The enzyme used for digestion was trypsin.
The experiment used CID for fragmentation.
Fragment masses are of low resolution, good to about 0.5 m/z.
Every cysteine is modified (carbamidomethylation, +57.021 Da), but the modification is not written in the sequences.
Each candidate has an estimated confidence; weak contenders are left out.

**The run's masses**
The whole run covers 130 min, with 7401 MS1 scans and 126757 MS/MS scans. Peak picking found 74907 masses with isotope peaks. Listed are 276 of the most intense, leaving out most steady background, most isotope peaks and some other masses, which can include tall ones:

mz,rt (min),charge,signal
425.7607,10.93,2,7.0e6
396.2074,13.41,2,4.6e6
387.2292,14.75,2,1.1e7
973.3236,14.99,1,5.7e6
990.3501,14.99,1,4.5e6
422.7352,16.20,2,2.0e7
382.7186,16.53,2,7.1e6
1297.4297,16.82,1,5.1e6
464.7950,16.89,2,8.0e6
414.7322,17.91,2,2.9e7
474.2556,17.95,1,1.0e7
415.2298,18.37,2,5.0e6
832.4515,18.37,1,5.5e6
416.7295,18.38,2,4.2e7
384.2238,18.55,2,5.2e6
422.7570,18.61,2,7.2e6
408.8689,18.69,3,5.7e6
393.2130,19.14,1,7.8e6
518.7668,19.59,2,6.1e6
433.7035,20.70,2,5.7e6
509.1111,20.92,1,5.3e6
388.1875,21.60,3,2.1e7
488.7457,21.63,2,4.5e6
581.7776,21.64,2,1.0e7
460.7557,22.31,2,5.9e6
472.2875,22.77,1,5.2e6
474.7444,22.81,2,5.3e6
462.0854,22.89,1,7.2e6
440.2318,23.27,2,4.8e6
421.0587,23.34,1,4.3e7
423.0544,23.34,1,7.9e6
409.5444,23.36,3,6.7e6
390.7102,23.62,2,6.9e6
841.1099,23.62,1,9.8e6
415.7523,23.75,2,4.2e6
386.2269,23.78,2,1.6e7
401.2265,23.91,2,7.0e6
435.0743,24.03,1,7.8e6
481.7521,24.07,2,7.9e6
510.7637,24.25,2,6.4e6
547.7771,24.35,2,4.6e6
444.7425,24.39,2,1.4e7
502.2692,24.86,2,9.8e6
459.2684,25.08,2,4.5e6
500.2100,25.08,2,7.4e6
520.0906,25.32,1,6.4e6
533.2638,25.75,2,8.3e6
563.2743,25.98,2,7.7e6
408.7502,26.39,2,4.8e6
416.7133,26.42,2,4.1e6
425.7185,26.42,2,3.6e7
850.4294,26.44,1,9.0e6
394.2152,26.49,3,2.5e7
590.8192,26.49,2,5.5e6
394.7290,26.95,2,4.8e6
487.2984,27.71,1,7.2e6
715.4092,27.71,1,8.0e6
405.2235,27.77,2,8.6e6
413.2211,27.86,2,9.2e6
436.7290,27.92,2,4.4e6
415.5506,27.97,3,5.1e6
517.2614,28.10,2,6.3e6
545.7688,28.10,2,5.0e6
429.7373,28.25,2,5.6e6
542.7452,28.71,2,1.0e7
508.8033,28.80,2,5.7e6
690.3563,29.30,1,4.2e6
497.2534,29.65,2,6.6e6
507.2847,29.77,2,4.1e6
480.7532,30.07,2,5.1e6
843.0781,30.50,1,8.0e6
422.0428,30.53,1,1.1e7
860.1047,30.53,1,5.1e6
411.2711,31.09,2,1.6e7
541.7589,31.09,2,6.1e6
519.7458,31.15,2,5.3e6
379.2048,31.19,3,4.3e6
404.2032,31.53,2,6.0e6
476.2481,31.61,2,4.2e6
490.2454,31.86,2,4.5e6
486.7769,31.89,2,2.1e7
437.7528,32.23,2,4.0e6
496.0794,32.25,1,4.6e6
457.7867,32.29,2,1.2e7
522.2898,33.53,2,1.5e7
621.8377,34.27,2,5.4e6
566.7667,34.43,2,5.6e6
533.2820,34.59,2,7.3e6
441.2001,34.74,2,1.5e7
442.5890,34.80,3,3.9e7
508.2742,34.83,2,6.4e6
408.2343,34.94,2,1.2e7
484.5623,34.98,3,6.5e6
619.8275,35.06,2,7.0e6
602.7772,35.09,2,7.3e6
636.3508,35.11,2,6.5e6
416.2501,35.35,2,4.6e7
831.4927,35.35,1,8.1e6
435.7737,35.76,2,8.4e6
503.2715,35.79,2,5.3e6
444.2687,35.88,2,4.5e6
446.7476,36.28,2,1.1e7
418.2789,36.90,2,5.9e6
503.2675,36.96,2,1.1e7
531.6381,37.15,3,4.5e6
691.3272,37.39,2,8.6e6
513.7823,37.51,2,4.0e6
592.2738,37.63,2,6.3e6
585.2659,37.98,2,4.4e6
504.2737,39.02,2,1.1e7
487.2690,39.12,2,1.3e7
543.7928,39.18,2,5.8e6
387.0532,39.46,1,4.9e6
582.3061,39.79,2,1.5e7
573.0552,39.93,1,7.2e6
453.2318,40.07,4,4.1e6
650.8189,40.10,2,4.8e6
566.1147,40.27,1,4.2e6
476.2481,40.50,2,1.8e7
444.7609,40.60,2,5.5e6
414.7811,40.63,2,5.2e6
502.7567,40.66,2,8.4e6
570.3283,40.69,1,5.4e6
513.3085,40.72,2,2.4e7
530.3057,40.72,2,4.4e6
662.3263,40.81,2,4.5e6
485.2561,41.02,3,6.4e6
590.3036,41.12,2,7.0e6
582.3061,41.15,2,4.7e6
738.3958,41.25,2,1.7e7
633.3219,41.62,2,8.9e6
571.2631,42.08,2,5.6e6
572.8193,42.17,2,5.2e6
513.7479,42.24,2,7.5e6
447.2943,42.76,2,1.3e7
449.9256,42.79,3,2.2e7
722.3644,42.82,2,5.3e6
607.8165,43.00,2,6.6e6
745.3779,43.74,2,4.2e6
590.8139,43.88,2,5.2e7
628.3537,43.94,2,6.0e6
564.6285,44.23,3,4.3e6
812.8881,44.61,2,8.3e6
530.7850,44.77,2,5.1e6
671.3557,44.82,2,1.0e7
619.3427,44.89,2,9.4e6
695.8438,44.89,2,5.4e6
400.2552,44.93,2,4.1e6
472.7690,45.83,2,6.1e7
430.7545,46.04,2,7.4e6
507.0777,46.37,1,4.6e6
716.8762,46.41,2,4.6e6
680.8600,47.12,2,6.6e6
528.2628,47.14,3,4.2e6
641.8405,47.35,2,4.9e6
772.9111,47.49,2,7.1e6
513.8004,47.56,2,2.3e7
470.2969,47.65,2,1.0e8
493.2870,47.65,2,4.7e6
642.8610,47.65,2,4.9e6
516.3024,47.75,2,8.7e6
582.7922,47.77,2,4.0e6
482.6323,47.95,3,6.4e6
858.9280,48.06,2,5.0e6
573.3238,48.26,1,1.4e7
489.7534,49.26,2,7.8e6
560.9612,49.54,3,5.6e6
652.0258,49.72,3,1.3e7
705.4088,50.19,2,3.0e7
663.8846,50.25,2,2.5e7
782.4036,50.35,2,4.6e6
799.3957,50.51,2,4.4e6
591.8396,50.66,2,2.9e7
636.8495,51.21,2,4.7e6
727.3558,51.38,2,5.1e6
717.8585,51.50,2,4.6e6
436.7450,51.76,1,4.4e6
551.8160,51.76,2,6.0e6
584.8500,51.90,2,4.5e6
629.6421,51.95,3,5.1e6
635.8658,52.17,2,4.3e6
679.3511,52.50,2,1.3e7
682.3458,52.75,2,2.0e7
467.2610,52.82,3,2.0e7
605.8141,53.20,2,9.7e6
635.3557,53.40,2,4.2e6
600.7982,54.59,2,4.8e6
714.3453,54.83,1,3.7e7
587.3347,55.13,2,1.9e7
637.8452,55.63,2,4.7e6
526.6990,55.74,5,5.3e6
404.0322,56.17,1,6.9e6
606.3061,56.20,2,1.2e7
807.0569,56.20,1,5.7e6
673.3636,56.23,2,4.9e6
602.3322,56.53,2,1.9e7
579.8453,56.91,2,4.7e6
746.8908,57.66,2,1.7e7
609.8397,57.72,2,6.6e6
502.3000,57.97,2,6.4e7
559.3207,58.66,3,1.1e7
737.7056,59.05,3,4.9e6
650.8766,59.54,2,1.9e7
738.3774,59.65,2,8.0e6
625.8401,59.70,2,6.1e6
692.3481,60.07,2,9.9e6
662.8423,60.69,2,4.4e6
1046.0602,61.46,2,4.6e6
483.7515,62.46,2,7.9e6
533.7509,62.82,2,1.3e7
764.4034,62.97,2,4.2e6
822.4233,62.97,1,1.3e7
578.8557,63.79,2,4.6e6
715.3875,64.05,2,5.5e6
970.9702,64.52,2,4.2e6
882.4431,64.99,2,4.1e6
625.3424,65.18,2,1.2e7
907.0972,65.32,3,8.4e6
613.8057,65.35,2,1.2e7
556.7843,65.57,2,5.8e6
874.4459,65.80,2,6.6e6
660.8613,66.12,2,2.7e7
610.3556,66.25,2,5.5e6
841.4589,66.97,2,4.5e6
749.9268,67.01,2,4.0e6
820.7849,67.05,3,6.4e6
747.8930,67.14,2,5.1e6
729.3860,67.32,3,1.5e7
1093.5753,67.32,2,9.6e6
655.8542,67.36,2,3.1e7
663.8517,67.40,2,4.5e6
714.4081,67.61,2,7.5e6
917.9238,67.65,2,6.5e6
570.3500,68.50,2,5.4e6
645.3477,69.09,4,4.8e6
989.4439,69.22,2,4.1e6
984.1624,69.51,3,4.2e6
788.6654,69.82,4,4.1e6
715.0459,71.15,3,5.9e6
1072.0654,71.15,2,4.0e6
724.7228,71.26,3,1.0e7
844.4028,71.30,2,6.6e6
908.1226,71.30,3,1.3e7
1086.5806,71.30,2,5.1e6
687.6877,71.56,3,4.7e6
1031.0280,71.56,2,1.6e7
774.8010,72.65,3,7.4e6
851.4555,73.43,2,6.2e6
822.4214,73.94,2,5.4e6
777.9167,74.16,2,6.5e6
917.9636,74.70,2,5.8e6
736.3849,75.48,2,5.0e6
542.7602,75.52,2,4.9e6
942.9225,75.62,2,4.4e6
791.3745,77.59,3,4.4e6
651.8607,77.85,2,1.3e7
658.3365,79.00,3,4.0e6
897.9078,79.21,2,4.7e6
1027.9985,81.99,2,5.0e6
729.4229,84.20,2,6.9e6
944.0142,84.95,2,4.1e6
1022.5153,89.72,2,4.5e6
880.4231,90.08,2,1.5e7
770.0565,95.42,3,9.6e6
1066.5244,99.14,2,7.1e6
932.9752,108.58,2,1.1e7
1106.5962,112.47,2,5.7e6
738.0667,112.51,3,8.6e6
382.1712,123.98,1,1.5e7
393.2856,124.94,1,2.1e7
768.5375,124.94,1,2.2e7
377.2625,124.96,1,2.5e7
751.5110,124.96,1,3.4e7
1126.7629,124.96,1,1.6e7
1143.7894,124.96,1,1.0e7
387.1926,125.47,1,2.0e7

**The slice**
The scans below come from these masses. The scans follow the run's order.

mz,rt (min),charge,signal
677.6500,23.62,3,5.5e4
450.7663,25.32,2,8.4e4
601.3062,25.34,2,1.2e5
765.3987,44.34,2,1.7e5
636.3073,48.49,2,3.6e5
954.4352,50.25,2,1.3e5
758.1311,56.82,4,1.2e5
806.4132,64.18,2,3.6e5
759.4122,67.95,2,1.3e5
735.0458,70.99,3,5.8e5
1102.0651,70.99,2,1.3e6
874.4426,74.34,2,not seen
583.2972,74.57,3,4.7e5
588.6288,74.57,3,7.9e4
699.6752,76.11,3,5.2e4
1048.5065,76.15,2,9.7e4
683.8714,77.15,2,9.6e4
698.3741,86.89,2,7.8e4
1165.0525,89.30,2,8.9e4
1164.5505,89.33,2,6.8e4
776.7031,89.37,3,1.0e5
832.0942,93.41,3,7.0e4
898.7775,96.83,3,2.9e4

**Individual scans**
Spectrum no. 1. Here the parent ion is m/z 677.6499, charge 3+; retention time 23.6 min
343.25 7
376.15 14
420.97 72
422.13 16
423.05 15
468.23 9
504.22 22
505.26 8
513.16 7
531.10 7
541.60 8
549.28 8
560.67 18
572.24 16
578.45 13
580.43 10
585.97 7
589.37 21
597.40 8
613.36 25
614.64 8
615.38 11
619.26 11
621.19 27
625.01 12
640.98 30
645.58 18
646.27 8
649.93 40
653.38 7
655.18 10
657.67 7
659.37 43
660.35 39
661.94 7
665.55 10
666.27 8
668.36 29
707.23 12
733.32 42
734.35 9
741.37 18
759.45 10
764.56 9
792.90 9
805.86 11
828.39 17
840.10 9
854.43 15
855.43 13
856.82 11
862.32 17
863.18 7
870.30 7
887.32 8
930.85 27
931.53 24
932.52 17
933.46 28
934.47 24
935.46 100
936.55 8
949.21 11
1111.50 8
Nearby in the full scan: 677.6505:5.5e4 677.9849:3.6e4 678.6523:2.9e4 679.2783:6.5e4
Top candidate: VASKEPELGGGGSEGGDGAGSGR
Confidence: very strong
Other contenders: none close
Peaks accounted for:
376.15,y4
504.22,y6 +GA
619.26,y7 +D
733.32,y9 +GG
862.32,y10 +E
949.21,y11 +S
560.67,y14^2+ +GGG
589.37,y15^2+ +G
646.27,y16^2+ +L
887.32,y20^2+
930.85,y21^2+ +S
621.19,y21^3+
741.37,b7
854.43,b8 +L
513.16,b11^2+ +GGG
649.93,b14^2+ +GSE
764.56,b17^2+ +GGD
792.90,b18^2+ +G
828.39,b19^2+ +A
856.82,b20^2+ +G
640.98,b14-H2O^2+
505.26,y6 isotope
734.35,y9 isotope
863.18,y10 isotope

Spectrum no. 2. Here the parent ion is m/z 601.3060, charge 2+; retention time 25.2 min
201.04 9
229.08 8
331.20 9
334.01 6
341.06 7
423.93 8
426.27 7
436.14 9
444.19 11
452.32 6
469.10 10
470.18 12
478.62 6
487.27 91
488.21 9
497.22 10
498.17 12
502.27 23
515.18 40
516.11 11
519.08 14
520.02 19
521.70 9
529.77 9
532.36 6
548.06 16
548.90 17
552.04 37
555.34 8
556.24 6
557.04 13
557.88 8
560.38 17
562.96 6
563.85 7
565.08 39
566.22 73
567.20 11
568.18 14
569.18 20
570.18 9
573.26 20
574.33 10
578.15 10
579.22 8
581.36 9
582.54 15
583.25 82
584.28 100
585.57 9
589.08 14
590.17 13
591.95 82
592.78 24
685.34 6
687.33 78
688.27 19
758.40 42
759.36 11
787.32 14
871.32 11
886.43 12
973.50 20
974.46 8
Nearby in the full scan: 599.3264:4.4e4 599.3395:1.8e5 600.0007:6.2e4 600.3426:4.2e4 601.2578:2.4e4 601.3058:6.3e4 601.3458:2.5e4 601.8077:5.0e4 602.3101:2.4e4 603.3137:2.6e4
Top candidate: DISQAPSTASPK
Confidence: very strong
Other contenders: none close
Peaks accounted for:
331.20,y3 +SPK
687.33,y7
758.40,y8 +A
886.43,y9 +Q
973.50,y10 +S
229.08,b2 +DI
444.19,b4 +SQ
515.18,b5 +A
871.32,b9
573.26,y6-NH3
426.27,b4-H2O
497.22,b5-H2O
498.17,b5-NH3
201.04,a2
487.27,y10^2+ or a5
591.95,parent-H2O^2+
516.11,b5 isotope
574.33,y6-NH3 isotope
688.27,y7 isotope
759.36,y8 isotope
974.46,y10 isotope

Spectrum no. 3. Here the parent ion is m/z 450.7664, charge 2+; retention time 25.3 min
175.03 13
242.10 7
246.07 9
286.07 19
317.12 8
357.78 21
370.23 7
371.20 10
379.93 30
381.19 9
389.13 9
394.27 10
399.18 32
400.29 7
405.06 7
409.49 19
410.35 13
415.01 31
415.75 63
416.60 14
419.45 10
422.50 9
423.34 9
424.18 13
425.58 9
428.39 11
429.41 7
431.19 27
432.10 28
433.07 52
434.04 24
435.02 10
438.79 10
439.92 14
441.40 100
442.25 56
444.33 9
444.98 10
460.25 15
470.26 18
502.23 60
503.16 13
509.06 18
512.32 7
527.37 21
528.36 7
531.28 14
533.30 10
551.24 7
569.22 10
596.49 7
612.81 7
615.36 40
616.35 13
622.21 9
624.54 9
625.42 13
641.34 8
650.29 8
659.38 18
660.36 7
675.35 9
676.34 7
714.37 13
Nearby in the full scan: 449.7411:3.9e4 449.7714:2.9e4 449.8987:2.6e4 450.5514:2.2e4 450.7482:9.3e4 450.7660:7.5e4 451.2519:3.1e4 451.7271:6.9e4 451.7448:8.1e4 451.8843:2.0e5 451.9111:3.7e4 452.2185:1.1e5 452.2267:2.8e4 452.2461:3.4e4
Top candidate: AAVQAALTR
Confidence: very strong
Other contenders: none close
Peaks accounted for:
175.03,y1 +R
389.13,y3 +LT
460.25,y4 +A
531.28,y5 +A
659.38,y6 +Q
379.93,y7^2+ +V
415.75,y8^2+ +A
242.10,b3 +AAV
370.23,b4 +Q
512.32,b6 +AA
625.42,b7 +L
641.34,y6-H2O
424.18,b5-NH3
660.36,y6 isotope

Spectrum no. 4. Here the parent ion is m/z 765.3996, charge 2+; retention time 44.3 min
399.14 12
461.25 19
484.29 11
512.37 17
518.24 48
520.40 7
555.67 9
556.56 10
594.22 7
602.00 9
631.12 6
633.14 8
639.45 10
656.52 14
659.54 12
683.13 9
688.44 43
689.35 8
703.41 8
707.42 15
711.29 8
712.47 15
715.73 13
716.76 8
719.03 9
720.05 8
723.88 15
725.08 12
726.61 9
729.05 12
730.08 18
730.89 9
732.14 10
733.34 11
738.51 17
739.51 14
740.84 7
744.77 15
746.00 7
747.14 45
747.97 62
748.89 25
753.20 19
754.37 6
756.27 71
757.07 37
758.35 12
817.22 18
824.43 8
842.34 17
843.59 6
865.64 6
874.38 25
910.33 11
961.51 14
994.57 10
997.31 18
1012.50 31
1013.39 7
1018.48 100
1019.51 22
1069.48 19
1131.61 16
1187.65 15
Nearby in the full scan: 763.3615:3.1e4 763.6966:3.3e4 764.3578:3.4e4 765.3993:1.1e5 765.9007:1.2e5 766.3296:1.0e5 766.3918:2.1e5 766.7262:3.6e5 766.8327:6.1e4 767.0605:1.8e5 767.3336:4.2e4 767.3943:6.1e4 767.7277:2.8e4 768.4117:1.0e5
Top candidate: LVDAIGSGEGLGSAQR
Confidence: very strong
Other contenders: none close
Peaks accounted for:
461.25,y4
518.24,y5 +G
688.44,y7 +GL
874.38,y9 +GE
961.51,y10 +S
1018.48,y11 +G
1131.61,y12 +I
602.00,y13^2+ +A
659.54,y14^2+ +D
399.14,b4
512.37,b5 +I
842.34,b9
1012.50,b11 +GL
1069.48,b12 +G
824.43,b9-H2O
994.57,b11-H2O
484.29,a5
756.27,parent-H2O^2+
689.35,y7 isotope
1013.39,b11 isotope
1019.51,y11 isotope

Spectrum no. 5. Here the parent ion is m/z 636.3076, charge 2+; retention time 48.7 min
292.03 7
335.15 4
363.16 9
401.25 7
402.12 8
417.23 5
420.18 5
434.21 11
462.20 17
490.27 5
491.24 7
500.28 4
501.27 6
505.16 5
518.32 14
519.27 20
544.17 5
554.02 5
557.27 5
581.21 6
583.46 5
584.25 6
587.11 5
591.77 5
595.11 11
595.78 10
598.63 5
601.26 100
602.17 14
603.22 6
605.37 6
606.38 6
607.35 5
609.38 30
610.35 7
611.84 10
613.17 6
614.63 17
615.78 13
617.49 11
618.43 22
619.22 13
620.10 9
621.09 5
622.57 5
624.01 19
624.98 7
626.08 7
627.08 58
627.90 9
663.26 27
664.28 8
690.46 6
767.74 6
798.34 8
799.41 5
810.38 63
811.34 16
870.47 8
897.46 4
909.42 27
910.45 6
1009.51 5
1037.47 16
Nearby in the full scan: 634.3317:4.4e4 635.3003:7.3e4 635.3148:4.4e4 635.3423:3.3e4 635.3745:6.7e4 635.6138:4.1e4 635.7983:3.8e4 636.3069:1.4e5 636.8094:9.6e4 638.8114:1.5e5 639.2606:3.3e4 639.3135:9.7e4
Top candidate: YAGAVFGDACLK
Confidence: very strong
Other contenders: none close
Peaks accounted for:
420.18,y3 +CLK
491.24,y4 +A
606.38,y5 +D
663.26,y6 +G
810.38,y7 +F
909.42,y8 +V
1037.47,y10 +GA
519.27,y10^2+
292.03,b3 +YAG
363.16,b4 +A
462.20,b5 +V
609.38,b6 +F
402.12,y3-H2O
335.15,a4
434.21,a5
627.08,parent-H2O^2+
610.35,b6 isotope
664.28,y6 isotope
811.34,y7 isotope
910.45,y8 isotope

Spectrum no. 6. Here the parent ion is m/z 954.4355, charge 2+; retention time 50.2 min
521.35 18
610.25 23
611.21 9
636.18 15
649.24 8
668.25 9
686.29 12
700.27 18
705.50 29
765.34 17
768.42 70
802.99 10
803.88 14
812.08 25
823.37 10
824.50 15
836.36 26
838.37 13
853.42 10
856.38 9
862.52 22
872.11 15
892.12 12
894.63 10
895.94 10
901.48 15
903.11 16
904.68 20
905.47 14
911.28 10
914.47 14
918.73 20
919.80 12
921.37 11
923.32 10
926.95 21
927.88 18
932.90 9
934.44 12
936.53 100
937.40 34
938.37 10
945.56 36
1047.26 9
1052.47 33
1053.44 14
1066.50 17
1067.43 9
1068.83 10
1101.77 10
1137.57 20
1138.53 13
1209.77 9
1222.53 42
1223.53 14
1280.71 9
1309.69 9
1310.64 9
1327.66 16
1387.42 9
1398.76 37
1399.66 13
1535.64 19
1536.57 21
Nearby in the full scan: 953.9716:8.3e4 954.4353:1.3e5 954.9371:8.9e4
Top candidate: LATSPTDGLDTAEDSMQR
Confidence: very strong
Other contenders: none close
Peaks accounted for:
521.35,y4
636.18,y5 +D
765.34,y6 +E
836.36,y7 +A
1052.47,y9 +DT
1222.53,y11 +GL
1535.64,y14 +PTD
768.42,y14^2+
812.08,y15^2+ +S
862.52,y16^2+ +T
686.29,b7
856.38,b9 +GL
668.25,b7-H2O
838.37,b9-H2O
945.56,parent-H2O^2+
1053.44,y9 isotope
1223.53,y11 isotope
1536.57,y14 isotope

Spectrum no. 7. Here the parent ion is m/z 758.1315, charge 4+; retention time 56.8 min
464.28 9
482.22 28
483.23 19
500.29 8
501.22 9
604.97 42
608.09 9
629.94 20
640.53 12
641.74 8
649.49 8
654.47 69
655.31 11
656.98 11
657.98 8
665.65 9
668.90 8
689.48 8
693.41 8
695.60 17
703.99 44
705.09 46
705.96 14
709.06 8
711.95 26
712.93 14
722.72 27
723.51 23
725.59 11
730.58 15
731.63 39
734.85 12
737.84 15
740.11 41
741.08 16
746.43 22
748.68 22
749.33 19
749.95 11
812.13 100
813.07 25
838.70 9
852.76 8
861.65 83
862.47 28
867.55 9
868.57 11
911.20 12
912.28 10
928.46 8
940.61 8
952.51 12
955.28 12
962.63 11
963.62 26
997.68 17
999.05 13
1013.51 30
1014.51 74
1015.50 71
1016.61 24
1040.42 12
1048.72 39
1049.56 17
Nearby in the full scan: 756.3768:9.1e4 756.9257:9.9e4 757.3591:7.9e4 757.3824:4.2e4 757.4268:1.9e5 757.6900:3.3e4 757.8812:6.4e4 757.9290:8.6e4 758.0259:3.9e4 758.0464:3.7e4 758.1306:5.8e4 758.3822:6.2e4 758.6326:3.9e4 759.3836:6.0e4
Top candidate: VLVHPYQAQGDVVVTSEDGVAMVESDRK picked at isotope +1
Confidence: weak
Other contenders: none close
Peaks accounted for:
812.13,y15^2+
861.65,y16^2+ +V
911.20,y17^2+ +V
731.63,y21^3+
604.97,b11^2+
654.47,b12^2+ +V
703.99,b13^2+ +V

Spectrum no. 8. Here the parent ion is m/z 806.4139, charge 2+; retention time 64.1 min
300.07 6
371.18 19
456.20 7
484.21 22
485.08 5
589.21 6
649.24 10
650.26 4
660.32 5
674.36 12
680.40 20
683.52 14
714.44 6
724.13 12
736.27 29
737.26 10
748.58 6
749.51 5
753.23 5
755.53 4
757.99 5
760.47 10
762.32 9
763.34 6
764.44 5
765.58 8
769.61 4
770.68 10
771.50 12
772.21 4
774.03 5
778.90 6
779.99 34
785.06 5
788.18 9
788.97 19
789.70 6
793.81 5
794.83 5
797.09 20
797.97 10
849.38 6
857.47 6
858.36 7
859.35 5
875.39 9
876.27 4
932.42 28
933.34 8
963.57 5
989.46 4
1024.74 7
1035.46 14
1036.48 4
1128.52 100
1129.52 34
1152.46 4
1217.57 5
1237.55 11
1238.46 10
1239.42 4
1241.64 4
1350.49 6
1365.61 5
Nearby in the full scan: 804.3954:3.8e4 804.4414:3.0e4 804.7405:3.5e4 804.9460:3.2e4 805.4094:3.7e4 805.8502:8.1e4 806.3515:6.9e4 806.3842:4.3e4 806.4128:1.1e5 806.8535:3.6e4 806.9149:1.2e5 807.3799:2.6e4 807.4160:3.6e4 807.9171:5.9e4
Top candidate: AIDALPVTAHPMTQF
Confidence: very strong
Other contenders: none close
Peaks accounted for:
760.47,y6
932.42,y8 +TA
1128.52,y10 +PV
1241.64,y11 +L
714.44,y13^2+ +DA
300.07,b3 +AID
371.18,b4 +A
484.21,b5 +L
680.40,b7 +PV
989.46,b10 +TAH
1217.57,b12 +PM
724.13,b14^2+ +TQ
456.20,a5
485.08,b5 isotope
933.34,y8 isotope
1129.52,y10 isotope

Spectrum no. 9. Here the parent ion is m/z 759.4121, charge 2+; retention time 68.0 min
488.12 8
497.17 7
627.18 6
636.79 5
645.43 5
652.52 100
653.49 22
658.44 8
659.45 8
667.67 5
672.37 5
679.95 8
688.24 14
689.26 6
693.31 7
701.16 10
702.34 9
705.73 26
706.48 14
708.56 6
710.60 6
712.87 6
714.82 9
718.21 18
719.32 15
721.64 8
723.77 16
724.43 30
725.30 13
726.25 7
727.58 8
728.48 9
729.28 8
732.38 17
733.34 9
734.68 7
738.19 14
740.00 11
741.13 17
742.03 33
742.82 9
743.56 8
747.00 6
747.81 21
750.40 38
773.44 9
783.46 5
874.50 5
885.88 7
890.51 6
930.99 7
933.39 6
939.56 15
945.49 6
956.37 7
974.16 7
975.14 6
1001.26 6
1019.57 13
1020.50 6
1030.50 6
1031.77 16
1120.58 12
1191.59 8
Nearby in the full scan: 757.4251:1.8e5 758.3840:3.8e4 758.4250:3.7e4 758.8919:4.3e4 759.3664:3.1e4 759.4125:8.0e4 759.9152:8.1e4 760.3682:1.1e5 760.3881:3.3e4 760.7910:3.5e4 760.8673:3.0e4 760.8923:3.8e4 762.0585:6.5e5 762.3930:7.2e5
Top candidate: APGTATEFALAIVEK
Confidence: very strong
Other contenders: none close
Peaks accounted for:
488.12,y4
672.37,y6 +LA
743.56,y7 +A
890.51,y8 +F
1019.57,y9 +E
1120.58,y10 +T
1191.59,y11 +A
1030.50,b11
750.40,parent-H2O^2+
1020.50,y9 isotope

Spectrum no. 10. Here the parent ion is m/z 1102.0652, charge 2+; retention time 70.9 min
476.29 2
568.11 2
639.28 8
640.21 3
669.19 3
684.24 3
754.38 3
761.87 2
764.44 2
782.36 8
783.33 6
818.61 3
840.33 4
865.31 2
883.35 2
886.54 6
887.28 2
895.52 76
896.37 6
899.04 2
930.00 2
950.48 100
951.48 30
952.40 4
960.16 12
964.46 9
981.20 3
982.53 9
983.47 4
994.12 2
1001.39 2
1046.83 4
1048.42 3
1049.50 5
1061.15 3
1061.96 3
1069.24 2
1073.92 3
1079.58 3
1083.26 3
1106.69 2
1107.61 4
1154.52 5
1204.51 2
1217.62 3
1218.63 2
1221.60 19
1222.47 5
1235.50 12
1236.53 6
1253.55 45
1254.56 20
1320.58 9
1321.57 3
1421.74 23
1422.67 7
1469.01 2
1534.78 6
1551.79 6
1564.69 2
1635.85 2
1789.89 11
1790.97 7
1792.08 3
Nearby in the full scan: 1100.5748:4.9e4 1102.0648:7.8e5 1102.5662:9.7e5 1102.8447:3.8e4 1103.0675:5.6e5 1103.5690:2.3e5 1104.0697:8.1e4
Top candidate: AGGVEPGTLTVDGVPVDSYLTR
Confidence: very strong
Other contenders: none close
Peaks accounted for:
639.28,y5
950.48,y8 +PVD
1049.50,y9 +V
1106.69,y10 +G
1221.60,y11 +D
1320.58,y12 +V
1421.74,y13 +T
1534.78,y14 +L
1635.85,y15 +T
1789.89,y17 +PG
895.52,y17^2+
960.16,y18^2+ +E
568.11,b7
669.19,b8 +T
782.36,b9 +L
883.35,b10 +T
982.53,b11 +V
1154.52,b13 +DG
1253.55,b14 +V
1564.69,b17 +PVD
1204.51,y11-NH3
764.44,b9-H2O
865.31,b10-H2O
964.46,b11-H2O
1079.58,b12-H2O
1235.50,b14-H2O
640.21,y5 isotope
951.48,y8 isotope
983.47,b11 isotope
1222.47,y11 isotope
1236.53,b14-H2O isotope
1254.56,b14 isotope
1321.57,y12 isotope
1422.67,y13 isotope
1790.97,y17 isotope

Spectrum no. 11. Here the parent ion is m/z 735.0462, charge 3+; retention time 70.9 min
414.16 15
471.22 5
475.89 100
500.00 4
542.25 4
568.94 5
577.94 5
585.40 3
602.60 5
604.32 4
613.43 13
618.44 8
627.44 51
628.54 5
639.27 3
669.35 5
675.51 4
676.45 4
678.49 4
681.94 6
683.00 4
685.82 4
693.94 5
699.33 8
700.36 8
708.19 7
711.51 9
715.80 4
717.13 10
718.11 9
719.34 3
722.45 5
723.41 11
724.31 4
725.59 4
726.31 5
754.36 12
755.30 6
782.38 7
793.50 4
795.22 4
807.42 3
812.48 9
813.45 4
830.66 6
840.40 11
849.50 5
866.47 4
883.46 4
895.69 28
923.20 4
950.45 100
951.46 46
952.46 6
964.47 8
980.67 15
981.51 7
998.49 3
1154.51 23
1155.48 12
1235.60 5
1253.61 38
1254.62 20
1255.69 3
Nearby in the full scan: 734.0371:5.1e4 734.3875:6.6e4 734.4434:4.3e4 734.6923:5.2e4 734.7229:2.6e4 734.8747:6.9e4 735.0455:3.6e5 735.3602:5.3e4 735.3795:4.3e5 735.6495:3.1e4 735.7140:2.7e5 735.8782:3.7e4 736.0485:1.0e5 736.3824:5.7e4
The same neutral mass as scan 10, at another charge and at about the same time. Shared peaks include that scan's b8, b9, b10, b13, b14, y5, y8 and y17^2+.
Top candidate: AGGVEPGTLTVDGVPVDSYLTR
Confidence: strong
Other contenders: none close
Peaks accounted for:
639.27,y5
754.36,y6 +D
950.45,y8 +PV
475.89,y8^2+
711.51,y13^2+
895.69,y17^2+
414.16,b5
669.35,b8 +PGT
782.38,b9 +L
883.46,b10 +T
1154.51,b13 +VDG
1253.61,b14 +V
627.44,b14^2+
1235.60,b14-H2O
755.30,y6 isotope
951.46,y8 isotope
1155.48,b13 isotope
1254.62,b14 isotope

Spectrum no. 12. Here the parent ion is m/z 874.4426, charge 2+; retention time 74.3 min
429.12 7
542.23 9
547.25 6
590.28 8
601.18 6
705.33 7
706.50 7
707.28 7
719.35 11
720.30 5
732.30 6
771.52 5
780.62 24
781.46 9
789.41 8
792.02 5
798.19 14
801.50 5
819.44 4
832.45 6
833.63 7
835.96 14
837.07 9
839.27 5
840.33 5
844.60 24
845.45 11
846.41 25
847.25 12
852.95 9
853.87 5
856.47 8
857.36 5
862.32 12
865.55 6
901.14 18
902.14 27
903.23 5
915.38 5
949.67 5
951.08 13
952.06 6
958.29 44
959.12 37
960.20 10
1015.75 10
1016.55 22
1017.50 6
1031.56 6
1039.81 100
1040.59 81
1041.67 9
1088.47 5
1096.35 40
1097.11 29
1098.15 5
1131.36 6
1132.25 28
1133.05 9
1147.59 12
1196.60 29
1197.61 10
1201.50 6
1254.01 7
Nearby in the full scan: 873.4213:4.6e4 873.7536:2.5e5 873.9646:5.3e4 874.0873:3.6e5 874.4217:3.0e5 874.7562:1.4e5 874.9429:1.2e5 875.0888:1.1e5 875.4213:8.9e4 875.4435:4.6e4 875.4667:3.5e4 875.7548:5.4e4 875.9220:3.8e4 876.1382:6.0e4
Top candidate: SGVEEVMGLGELSALEK
Confidence: strong
Other contenders: none close
Peaks accounted for:
547.25,y5
846.41,y8 +GEL
1016.55,y10 +GL
1147.59,y11 +M
601.18,b6
732.30,b7 +M
902.14,b9 +GL
1088.47,b11 +GE
1201.50,b12 +L
847.25,y8 isotope
903.23,b9 isotope
1017.50,y10 isotope

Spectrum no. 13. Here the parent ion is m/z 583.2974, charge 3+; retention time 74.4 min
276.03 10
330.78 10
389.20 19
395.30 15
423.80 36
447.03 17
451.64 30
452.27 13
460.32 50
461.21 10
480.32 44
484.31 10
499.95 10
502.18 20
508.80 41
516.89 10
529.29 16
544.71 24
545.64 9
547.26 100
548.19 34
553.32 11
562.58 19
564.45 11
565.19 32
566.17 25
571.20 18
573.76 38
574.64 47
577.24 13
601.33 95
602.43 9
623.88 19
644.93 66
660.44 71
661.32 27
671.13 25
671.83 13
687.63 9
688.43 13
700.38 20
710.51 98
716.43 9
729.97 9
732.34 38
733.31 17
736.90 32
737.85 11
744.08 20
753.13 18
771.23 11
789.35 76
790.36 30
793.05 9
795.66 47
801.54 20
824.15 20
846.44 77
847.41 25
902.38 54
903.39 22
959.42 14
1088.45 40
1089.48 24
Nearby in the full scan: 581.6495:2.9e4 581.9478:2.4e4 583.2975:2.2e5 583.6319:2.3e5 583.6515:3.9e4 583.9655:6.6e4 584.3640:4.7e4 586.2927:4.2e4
The same neutral mass as scan 12, at another charge and at about the same time. Shared peaks include scan 12's b7, b9, b11, y5 and y8.
Top candidate: SGVEEVMGLGELSALEK
Confidence: very strong
Other contenders: none close
Peaks accounted for:
276.03,y2 +EK
389.20,y3 +L
460.32,y4 +A
547.26,y5 +S
660.44,y6 +L
330.78,y6^2+
846.44,y8 +GE
423.80,y8^2+
508.80,y10^2+ +GL
574.64,y11^2+ +M
623.88,y12^2+ +V
688.43,y13^2+ +E
753.13,y14^2+ +E
502.18,b5
732.34,b7 +VM
902.38,b9 +GL
451.64,b9^2+
959.42,b10 +G
1088.45,b11 +E
544.71,b11^2+
644.93,b13^2+ +LS
736.90,b15^2+ +AL
801.54,b16^2+ +E
529.29,y5-H2O
499.95,y10-H2O^2+
395.30,b8^2+ or y7^2+
480.32,y9^2+ or b10^2+
601.33,b12^2+ or b6
789.35,b8 or y7
577.24,parent-H2O^3+
461.21,y4 isotope
548.19,y5 isotope
661.32,y6 isotope
733.31,b7 isotope
847.41,y8 isotope
903.39,b9 isotope
1089.48,b11 isotope

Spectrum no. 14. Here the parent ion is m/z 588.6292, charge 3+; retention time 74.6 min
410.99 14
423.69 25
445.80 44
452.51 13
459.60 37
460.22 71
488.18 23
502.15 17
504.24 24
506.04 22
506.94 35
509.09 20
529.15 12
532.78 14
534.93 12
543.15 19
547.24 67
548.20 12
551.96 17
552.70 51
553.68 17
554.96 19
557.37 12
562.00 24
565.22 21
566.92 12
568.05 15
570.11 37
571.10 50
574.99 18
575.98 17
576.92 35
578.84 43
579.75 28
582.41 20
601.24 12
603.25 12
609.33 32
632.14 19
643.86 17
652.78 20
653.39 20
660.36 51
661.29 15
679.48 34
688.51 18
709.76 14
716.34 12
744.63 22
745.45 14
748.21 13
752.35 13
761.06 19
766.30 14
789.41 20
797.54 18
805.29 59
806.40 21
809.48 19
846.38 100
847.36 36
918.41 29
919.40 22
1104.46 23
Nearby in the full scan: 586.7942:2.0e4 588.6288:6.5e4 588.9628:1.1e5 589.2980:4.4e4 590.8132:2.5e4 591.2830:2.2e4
Compared with scan 12, the neutral mass is about 16.00 Da heavier. Recurring here: scan 12's b6, y5 and y8. Shifted by that mass: that scan's b7 to 748.21, b9 to 918.41, b11 to 1104.46.
Top candidate: SGVEEVM(ox)GLGELSALEK
Confidence: very strong
Other contenders: none close
Peaks accounted for:
460.22,y4
547.24,y5 +S
660.36,y6 +L
789.41,y7 +E
846.38,y8 +G
423.69,y8^2+
582.41,y11^2+ +M(ox)GL
761.06,y14^2+ +EEV
502.15,b5
601.24,b6 +V
748.21,b7 +M(ox)
805.29,b8 +G
918.41,b9 +L
459.60,b9^2+
488.18,b10^2+ +G
1104.46,b11 +E
552.70,b11^2+
609.33,b12^2+ +L
652.78,b13^2+ +S
688.51,b14^2+ +A
809.48,b16^2+ +LE
643.86,b13-H2O^2+
679.48,b14-H2O^2+
548.20,y5 isotope
661.29,y6 isotope
806.40,b8 isotope
847.36,y8 isotope
919.40,b9 isotope

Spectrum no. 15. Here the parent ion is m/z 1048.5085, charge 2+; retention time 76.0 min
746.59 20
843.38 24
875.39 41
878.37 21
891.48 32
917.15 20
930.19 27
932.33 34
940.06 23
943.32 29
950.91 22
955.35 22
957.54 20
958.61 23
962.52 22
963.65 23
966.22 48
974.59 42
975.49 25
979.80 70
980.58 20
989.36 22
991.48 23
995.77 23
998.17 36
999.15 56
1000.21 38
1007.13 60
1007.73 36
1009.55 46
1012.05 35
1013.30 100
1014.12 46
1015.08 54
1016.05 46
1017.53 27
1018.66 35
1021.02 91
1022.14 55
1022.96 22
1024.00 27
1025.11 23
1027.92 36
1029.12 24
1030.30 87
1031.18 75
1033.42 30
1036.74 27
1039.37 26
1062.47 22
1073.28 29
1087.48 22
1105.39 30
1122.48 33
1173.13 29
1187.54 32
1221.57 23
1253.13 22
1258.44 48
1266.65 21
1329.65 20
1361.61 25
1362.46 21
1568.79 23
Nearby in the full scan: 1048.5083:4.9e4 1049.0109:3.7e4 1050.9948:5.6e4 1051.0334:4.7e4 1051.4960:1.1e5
Top candidate: GQESYSDAANVVEQTIGSIK
Confidence: strong
Other contenders: none close
Peaks accounted for:
746.59,y7
875.39,y8 +E
974.59,y9 +V
1187.54,y11 +NV
1258.44,y12 +A
1329.65,y13 +A
891.48,y17^2+
1122.48,b11
1221.57,b12 +V
957.54,y9-NH3
1105.39,b11-NH3
1039.37,parent-H2O^2+
975.49,y9 isotope

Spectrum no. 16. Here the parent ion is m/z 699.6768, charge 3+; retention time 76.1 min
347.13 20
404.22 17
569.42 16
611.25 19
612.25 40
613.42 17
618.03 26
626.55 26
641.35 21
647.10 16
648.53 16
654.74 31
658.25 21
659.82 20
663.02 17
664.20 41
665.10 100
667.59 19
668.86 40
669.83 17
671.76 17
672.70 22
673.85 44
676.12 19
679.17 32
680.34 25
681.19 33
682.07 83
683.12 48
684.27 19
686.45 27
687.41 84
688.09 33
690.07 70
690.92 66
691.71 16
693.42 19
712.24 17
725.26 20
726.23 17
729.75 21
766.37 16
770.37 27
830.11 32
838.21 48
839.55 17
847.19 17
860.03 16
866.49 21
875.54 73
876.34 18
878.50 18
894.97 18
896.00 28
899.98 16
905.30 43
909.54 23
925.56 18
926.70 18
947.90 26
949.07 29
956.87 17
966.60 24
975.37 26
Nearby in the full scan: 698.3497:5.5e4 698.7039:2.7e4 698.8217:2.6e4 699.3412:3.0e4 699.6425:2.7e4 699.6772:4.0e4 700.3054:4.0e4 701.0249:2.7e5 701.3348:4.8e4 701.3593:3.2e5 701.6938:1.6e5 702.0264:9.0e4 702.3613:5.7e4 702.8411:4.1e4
Top candidate: GQESYSDAANVVEQTIGSIK picked at isotope +1
Confidence: moderate
Other contenders: none close
Peaks accounted for:
347.13,y3 +SIK
404.22,y4 +G
665.10,y13^2+
766.37,y15^2+ +SD
838.21,b8
611.25,b12^2+
975.37,b19^2+
875.54,y8 or b17^2+
693.42,parent-H2O^3+

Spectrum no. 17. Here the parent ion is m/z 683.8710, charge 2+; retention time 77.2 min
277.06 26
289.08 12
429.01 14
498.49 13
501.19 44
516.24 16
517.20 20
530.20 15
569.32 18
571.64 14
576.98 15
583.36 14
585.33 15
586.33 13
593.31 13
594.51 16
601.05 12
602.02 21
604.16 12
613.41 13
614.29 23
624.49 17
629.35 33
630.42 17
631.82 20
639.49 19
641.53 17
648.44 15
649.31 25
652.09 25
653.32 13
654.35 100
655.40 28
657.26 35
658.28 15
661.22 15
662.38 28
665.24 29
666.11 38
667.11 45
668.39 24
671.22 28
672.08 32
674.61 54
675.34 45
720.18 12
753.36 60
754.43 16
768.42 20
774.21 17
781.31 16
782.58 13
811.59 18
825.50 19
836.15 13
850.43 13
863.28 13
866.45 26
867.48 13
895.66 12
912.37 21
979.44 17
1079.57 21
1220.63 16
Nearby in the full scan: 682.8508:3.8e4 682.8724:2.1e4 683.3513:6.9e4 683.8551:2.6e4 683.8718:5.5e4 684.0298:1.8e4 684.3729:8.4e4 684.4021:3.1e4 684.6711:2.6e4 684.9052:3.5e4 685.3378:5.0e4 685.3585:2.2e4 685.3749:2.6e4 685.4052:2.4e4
Top candidate: (pyro)-QLFELVHEAGLK
Confidence: very strong
Other contenders: none close
Peaks accounted for:
517.20,y5
654.35,y6 +H
753.36,y7 +V
866.45,y8 +L
498.49,y9^2+ +E
501.19,b4
614.29,b5 +L
850.43,b7 +VH
979.44,b8 +E
1220.63,b11 +AGL
674.61,parent-H2O^2+
655.40,y6 isotope
754.43,y7 isotope
867.48,y8 isotope

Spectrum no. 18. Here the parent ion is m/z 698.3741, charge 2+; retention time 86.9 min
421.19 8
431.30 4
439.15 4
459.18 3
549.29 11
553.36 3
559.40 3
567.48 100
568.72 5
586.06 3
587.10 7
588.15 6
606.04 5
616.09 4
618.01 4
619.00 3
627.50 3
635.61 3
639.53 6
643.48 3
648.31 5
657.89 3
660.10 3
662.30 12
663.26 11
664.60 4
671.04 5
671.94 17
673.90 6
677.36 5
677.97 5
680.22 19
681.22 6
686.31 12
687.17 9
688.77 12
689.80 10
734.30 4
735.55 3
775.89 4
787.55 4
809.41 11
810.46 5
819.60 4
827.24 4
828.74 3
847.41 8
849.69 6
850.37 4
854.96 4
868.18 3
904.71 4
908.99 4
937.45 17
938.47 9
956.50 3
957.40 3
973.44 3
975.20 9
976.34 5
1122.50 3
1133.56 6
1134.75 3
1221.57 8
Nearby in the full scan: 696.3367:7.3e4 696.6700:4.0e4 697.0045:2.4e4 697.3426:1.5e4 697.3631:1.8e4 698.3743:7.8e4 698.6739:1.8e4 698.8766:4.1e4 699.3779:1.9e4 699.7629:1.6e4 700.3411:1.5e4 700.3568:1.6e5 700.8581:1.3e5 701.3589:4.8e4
Top candidate: FDPVQFLQFVR
Confidence: very strong
Other contenders: none close
Peaks accounted for:
421.19,y3 +FVR
549.29,y4 +Q
662.30,y5 +L
809.41,y6 +F
937.45,y7 +Q
1133.56,y9 +PV
567.48,y9^2+
459.18,b4
734.30,b6 +QF
847.41,b7 +L
1122.50,b9 +QF
1221.57,b10 +V
810.46,y6 isotope
938.47,y7 isotope
1134.75,y9 isotope

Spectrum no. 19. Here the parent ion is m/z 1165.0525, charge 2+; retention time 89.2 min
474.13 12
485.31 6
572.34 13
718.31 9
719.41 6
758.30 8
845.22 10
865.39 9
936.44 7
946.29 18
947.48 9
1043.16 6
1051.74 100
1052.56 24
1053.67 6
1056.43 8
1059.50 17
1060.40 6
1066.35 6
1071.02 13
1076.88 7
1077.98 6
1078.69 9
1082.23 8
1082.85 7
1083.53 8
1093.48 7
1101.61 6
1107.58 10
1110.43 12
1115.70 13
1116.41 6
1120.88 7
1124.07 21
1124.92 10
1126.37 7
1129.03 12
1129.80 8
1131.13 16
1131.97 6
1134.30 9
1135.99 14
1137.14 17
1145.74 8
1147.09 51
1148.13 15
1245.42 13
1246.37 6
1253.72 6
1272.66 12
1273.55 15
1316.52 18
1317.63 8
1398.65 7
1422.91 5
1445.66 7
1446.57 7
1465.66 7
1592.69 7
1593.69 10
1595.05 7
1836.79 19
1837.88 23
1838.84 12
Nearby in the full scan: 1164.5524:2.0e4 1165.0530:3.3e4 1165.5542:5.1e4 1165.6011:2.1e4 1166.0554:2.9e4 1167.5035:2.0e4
Top candidate: EPPPAPFFEAGELTSWSFYR picked at isotope +1
Confidence: very strong
Other contenders: none close
Peaks accounted for:
485.31,y3 +FYR
572.34,y4 +S
758.30,y5 +W
845.22,y6 +S
946.29,y7 +T
1059.50,y8 +L
1245.42,y10 +GE
1316.52,y11 +A
1445.66,y12 +E
1592.69,y13 +F
1836.79,y15 +PF
1051.74,y18^2+ +PPA
1083.53,b10
474.13,b5-H2O
718.31,b7-H2O
865.39,b8-H2O
1066.35,b10-NH3
1465.66,b14-H2O
719.41,b7-H2O isotope
947.48,y7 isotope
1060.40,y8 isotope
1246.37,y10 isotope
1317.63,y11 isotope
1446.57,y12 isotope
1837.88,y15 isotope

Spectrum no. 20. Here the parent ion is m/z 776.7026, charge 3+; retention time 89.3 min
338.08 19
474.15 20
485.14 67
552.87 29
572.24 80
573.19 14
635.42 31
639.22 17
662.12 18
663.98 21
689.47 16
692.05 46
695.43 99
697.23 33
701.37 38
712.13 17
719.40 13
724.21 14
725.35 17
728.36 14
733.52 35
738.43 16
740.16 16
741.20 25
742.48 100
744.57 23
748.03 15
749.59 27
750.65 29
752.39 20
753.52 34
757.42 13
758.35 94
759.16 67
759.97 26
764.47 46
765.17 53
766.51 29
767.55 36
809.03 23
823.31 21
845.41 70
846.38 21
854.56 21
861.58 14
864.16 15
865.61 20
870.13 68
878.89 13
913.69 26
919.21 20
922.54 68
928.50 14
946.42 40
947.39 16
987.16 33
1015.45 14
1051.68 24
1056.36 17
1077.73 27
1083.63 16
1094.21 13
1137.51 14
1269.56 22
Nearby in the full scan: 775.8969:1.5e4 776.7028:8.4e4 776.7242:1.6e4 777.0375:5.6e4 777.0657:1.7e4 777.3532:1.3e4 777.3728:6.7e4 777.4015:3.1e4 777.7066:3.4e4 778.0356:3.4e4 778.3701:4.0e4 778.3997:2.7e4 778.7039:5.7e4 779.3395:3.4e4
Top candidate: EPPPAPFFEAGELTSWSFYR
Confidence: very strong
Other contenders: none close
Peaks accounted for:
338.08,y2 +YR
485.14,y3 +F
572.24,y4 +S
758.35,y5 +W
845.41,y6 +S
946.42,y7 +T
919.21,y15^2+
1051.68,y18^2+ +PPA
1083.63,b10
1269.56,b12 +GE
635.42,b12^2+
692.05,b13^2+ +L
742.48,b14^2+ +T
878.89,b16^2+ +SW
922.54,b17^2+ +S
1077.73,b19^2+ +FY
861.58,y14-H2O^2+
733.52,b14-H2O^2+
987.16,b18-H2O^2+
870.13,b16-H2O^2+ or y14^2+
573.19,y4 isotope
846.38,y6 isotope
947.39,y7 isotope

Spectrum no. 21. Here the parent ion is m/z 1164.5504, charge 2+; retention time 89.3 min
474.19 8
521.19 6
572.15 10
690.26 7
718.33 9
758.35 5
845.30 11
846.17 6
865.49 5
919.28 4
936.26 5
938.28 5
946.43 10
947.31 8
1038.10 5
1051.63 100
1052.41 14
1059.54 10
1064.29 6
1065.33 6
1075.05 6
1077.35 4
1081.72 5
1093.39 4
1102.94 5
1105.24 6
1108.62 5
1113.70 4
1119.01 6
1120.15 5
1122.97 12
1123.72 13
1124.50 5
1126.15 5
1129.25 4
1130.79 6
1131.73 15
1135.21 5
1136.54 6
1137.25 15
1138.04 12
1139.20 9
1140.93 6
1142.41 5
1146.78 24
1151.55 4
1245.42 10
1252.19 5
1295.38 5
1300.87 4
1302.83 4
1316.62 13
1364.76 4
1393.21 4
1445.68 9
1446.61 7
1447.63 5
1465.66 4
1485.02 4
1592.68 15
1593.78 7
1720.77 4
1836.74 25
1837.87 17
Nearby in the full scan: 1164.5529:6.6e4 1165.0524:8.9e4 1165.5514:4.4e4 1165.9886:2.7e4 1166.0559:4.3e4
Same neutral mass as scan 20, in a different charge state and at about the same time. Shared peaks include that scan's y4, y5, y6, y7 and y18^2+.
Top candidate: EPPPAPFFEAGELTSWSFYR
Confidence: very strong
Other contenders: none close
Peaks accounted for:
572.15,y4
758.35,y5 +W
845.30,y6 +S
946.43,y7 +T
1059.54,y8 +L
1245.42,y10 +GE
1316.62,y11 +A
1445.68,y12 +E
1592.68,y13 +F
1836.74,y15 +PF
1051.63,y18^2+ +PPA
474.19,b5-H2O
718.33,b7-H2O
865.49,b8-H2O
1065.33,b10-H2O
1364.76,b13-H2O
1465.66,b14-H2O
846.17,y6 isotope
1446.61,y12 isotope
1593.78,y13 isotope
1837.87,y15 isotope

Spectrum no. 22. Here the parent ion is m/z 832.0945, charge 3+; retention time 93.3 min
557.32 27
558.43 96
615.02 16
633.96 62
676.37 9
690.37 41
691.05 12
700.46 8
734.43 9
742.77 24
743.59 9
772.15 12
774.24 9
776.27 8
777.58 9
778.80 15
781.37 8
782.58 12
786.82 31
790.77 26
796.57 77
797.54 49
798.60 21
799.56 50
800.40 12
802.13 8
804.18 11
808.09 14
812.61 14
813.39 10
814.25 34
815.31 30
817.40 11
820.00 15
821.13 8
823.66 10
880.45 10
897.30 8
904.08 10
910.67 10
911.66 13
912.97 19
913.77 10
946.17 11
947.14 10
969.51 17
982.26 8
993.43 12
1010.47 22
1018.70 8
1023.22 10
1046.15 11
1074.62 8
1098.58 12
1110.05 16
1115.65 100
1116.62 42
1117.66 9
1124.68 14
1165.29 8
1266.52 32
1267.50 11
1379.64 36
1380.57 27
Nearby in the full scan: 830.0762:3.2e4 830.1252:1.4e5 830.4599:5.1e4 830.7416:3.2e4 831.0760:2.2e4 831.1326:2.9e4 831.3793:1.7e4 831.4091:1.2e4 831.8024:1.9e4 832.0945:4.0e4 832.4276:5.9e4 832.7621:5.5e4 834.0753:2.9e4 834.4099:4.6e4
Top candidate: FEFDNMIIGQAIPSNFIPAIEK
Confidence: strong
Other contenders: none close
Peaks accounted for:
557.32,y5
817.40,y7 +FI
1018.70,y9 +SN
1115.65,y10 +P
558.43,y10^2+
615.02,y11^2+ +I
799.56,y15^2+
897.30,b7
1010.47,b8 +I
1266.52,b11 +GQA
633.96,b11^2+
1379.64,b12 +I
690.37,b12^2+
782.58,b14^2+ +PS
1098.58,y10-NH3
993.43,b8-NH3
904.08,b16-H2O^2+
969.51,b17^2+ or y18-H2O^2+
1110.05,b20^2+ or y20^2+
1116.62,y10 isotope
1267.50,b11 isotope
1380.57,b12 isotope

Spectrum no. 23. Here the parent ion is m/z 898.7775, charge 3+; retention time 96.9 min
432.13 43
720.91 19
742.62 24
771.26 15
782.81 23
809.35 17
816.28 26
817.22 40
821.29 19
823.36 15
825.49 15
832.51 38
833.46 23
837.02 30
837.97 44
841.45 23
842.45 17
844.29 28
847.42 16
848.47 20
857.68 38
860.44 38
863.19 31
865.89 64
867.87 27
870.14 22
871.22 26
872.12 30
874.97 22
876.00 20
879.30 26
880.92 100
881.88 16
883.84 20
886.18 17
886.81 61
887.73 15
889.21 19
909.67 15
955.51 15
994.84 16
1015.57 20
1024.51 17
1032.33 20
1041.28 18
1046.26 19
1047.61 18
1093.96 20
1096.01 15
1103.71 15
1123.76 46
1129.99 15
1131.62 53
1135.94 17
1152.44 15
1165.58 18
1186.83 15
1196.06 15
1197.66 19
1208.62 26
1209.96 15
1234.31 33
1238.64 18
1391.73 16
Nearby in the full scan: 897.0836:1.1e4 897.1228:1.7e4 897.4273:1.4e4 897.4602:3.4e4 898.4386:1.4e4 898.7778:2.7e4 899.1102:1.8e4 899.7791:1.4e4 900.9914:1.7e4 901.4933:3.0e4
Top candidate: ILPEGIGEVQEIIDM(ox)CDYAVGLSR picked at isotope +1
Confidence: weak
Other contenders: none close
Peaks accounted for:
432.13,y4
1234.31,y22^2+
809.35,b8
1165.58,b11 +VQE
1391.73,b13 +II
1131.62,b20^2+

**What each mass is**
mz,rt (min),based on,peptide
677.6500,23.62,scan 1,VASKEPELGGGGSEGGDGAGSGR
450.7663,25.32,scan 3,AAVQAALTR
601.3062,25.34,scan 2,DISQAPSTASPK
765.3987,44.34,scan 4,LVDAIGSGEGLGSAQR
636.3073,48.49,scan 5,YAGAVFGDACLK
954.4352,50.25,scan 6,LATSPTDGLDTAEDSMQR
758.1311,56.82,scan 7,VLVHPYQAQGDVVVTSEDGVAMVESDRK picked at isotope +1 (uncertain)
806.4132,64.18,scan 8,AIDALPVTAHPMTQF
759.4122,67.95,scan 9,APGTATEFALAIVEK
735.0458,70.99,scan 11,AGGVEPGTLTVDGVPVDSYLTR
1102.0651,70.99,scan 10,AGGVEPGTLTVDGVPVDSYLTR
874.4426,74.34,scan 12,SGVEEVMGLGELSALEK
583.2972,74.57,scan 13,SGVEEVMGLGELSALEK
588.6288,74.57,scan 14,SGVEEVM(ox)GLGELSALEK
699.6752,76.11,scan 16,GQESYSDAANVVEQTIGSIK picked at isotope +1 (uncertain)
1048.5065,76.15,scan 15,GQESYSDAANVVEQTIGSIK
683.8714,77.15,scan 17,(pyro)-QLFELVHEAGLK
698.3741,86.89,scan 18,FDPVQFLQFVR
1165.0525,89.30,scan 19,EPPPAPFFEAGELTSWSFYR picked at isotope +1
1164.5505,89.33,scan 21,EPPPAPFFEAGELTSWSFYR
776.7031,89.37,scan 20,EPPPAPFFEAGELTSWSFYR
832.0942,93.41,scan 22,FEFDNMIIGQAIPSNFIPAIEK
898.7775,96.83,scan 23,ILPEGIGEVQEIIDM(ox)CDYAVGLSR picked at isotope +1 (uncertain)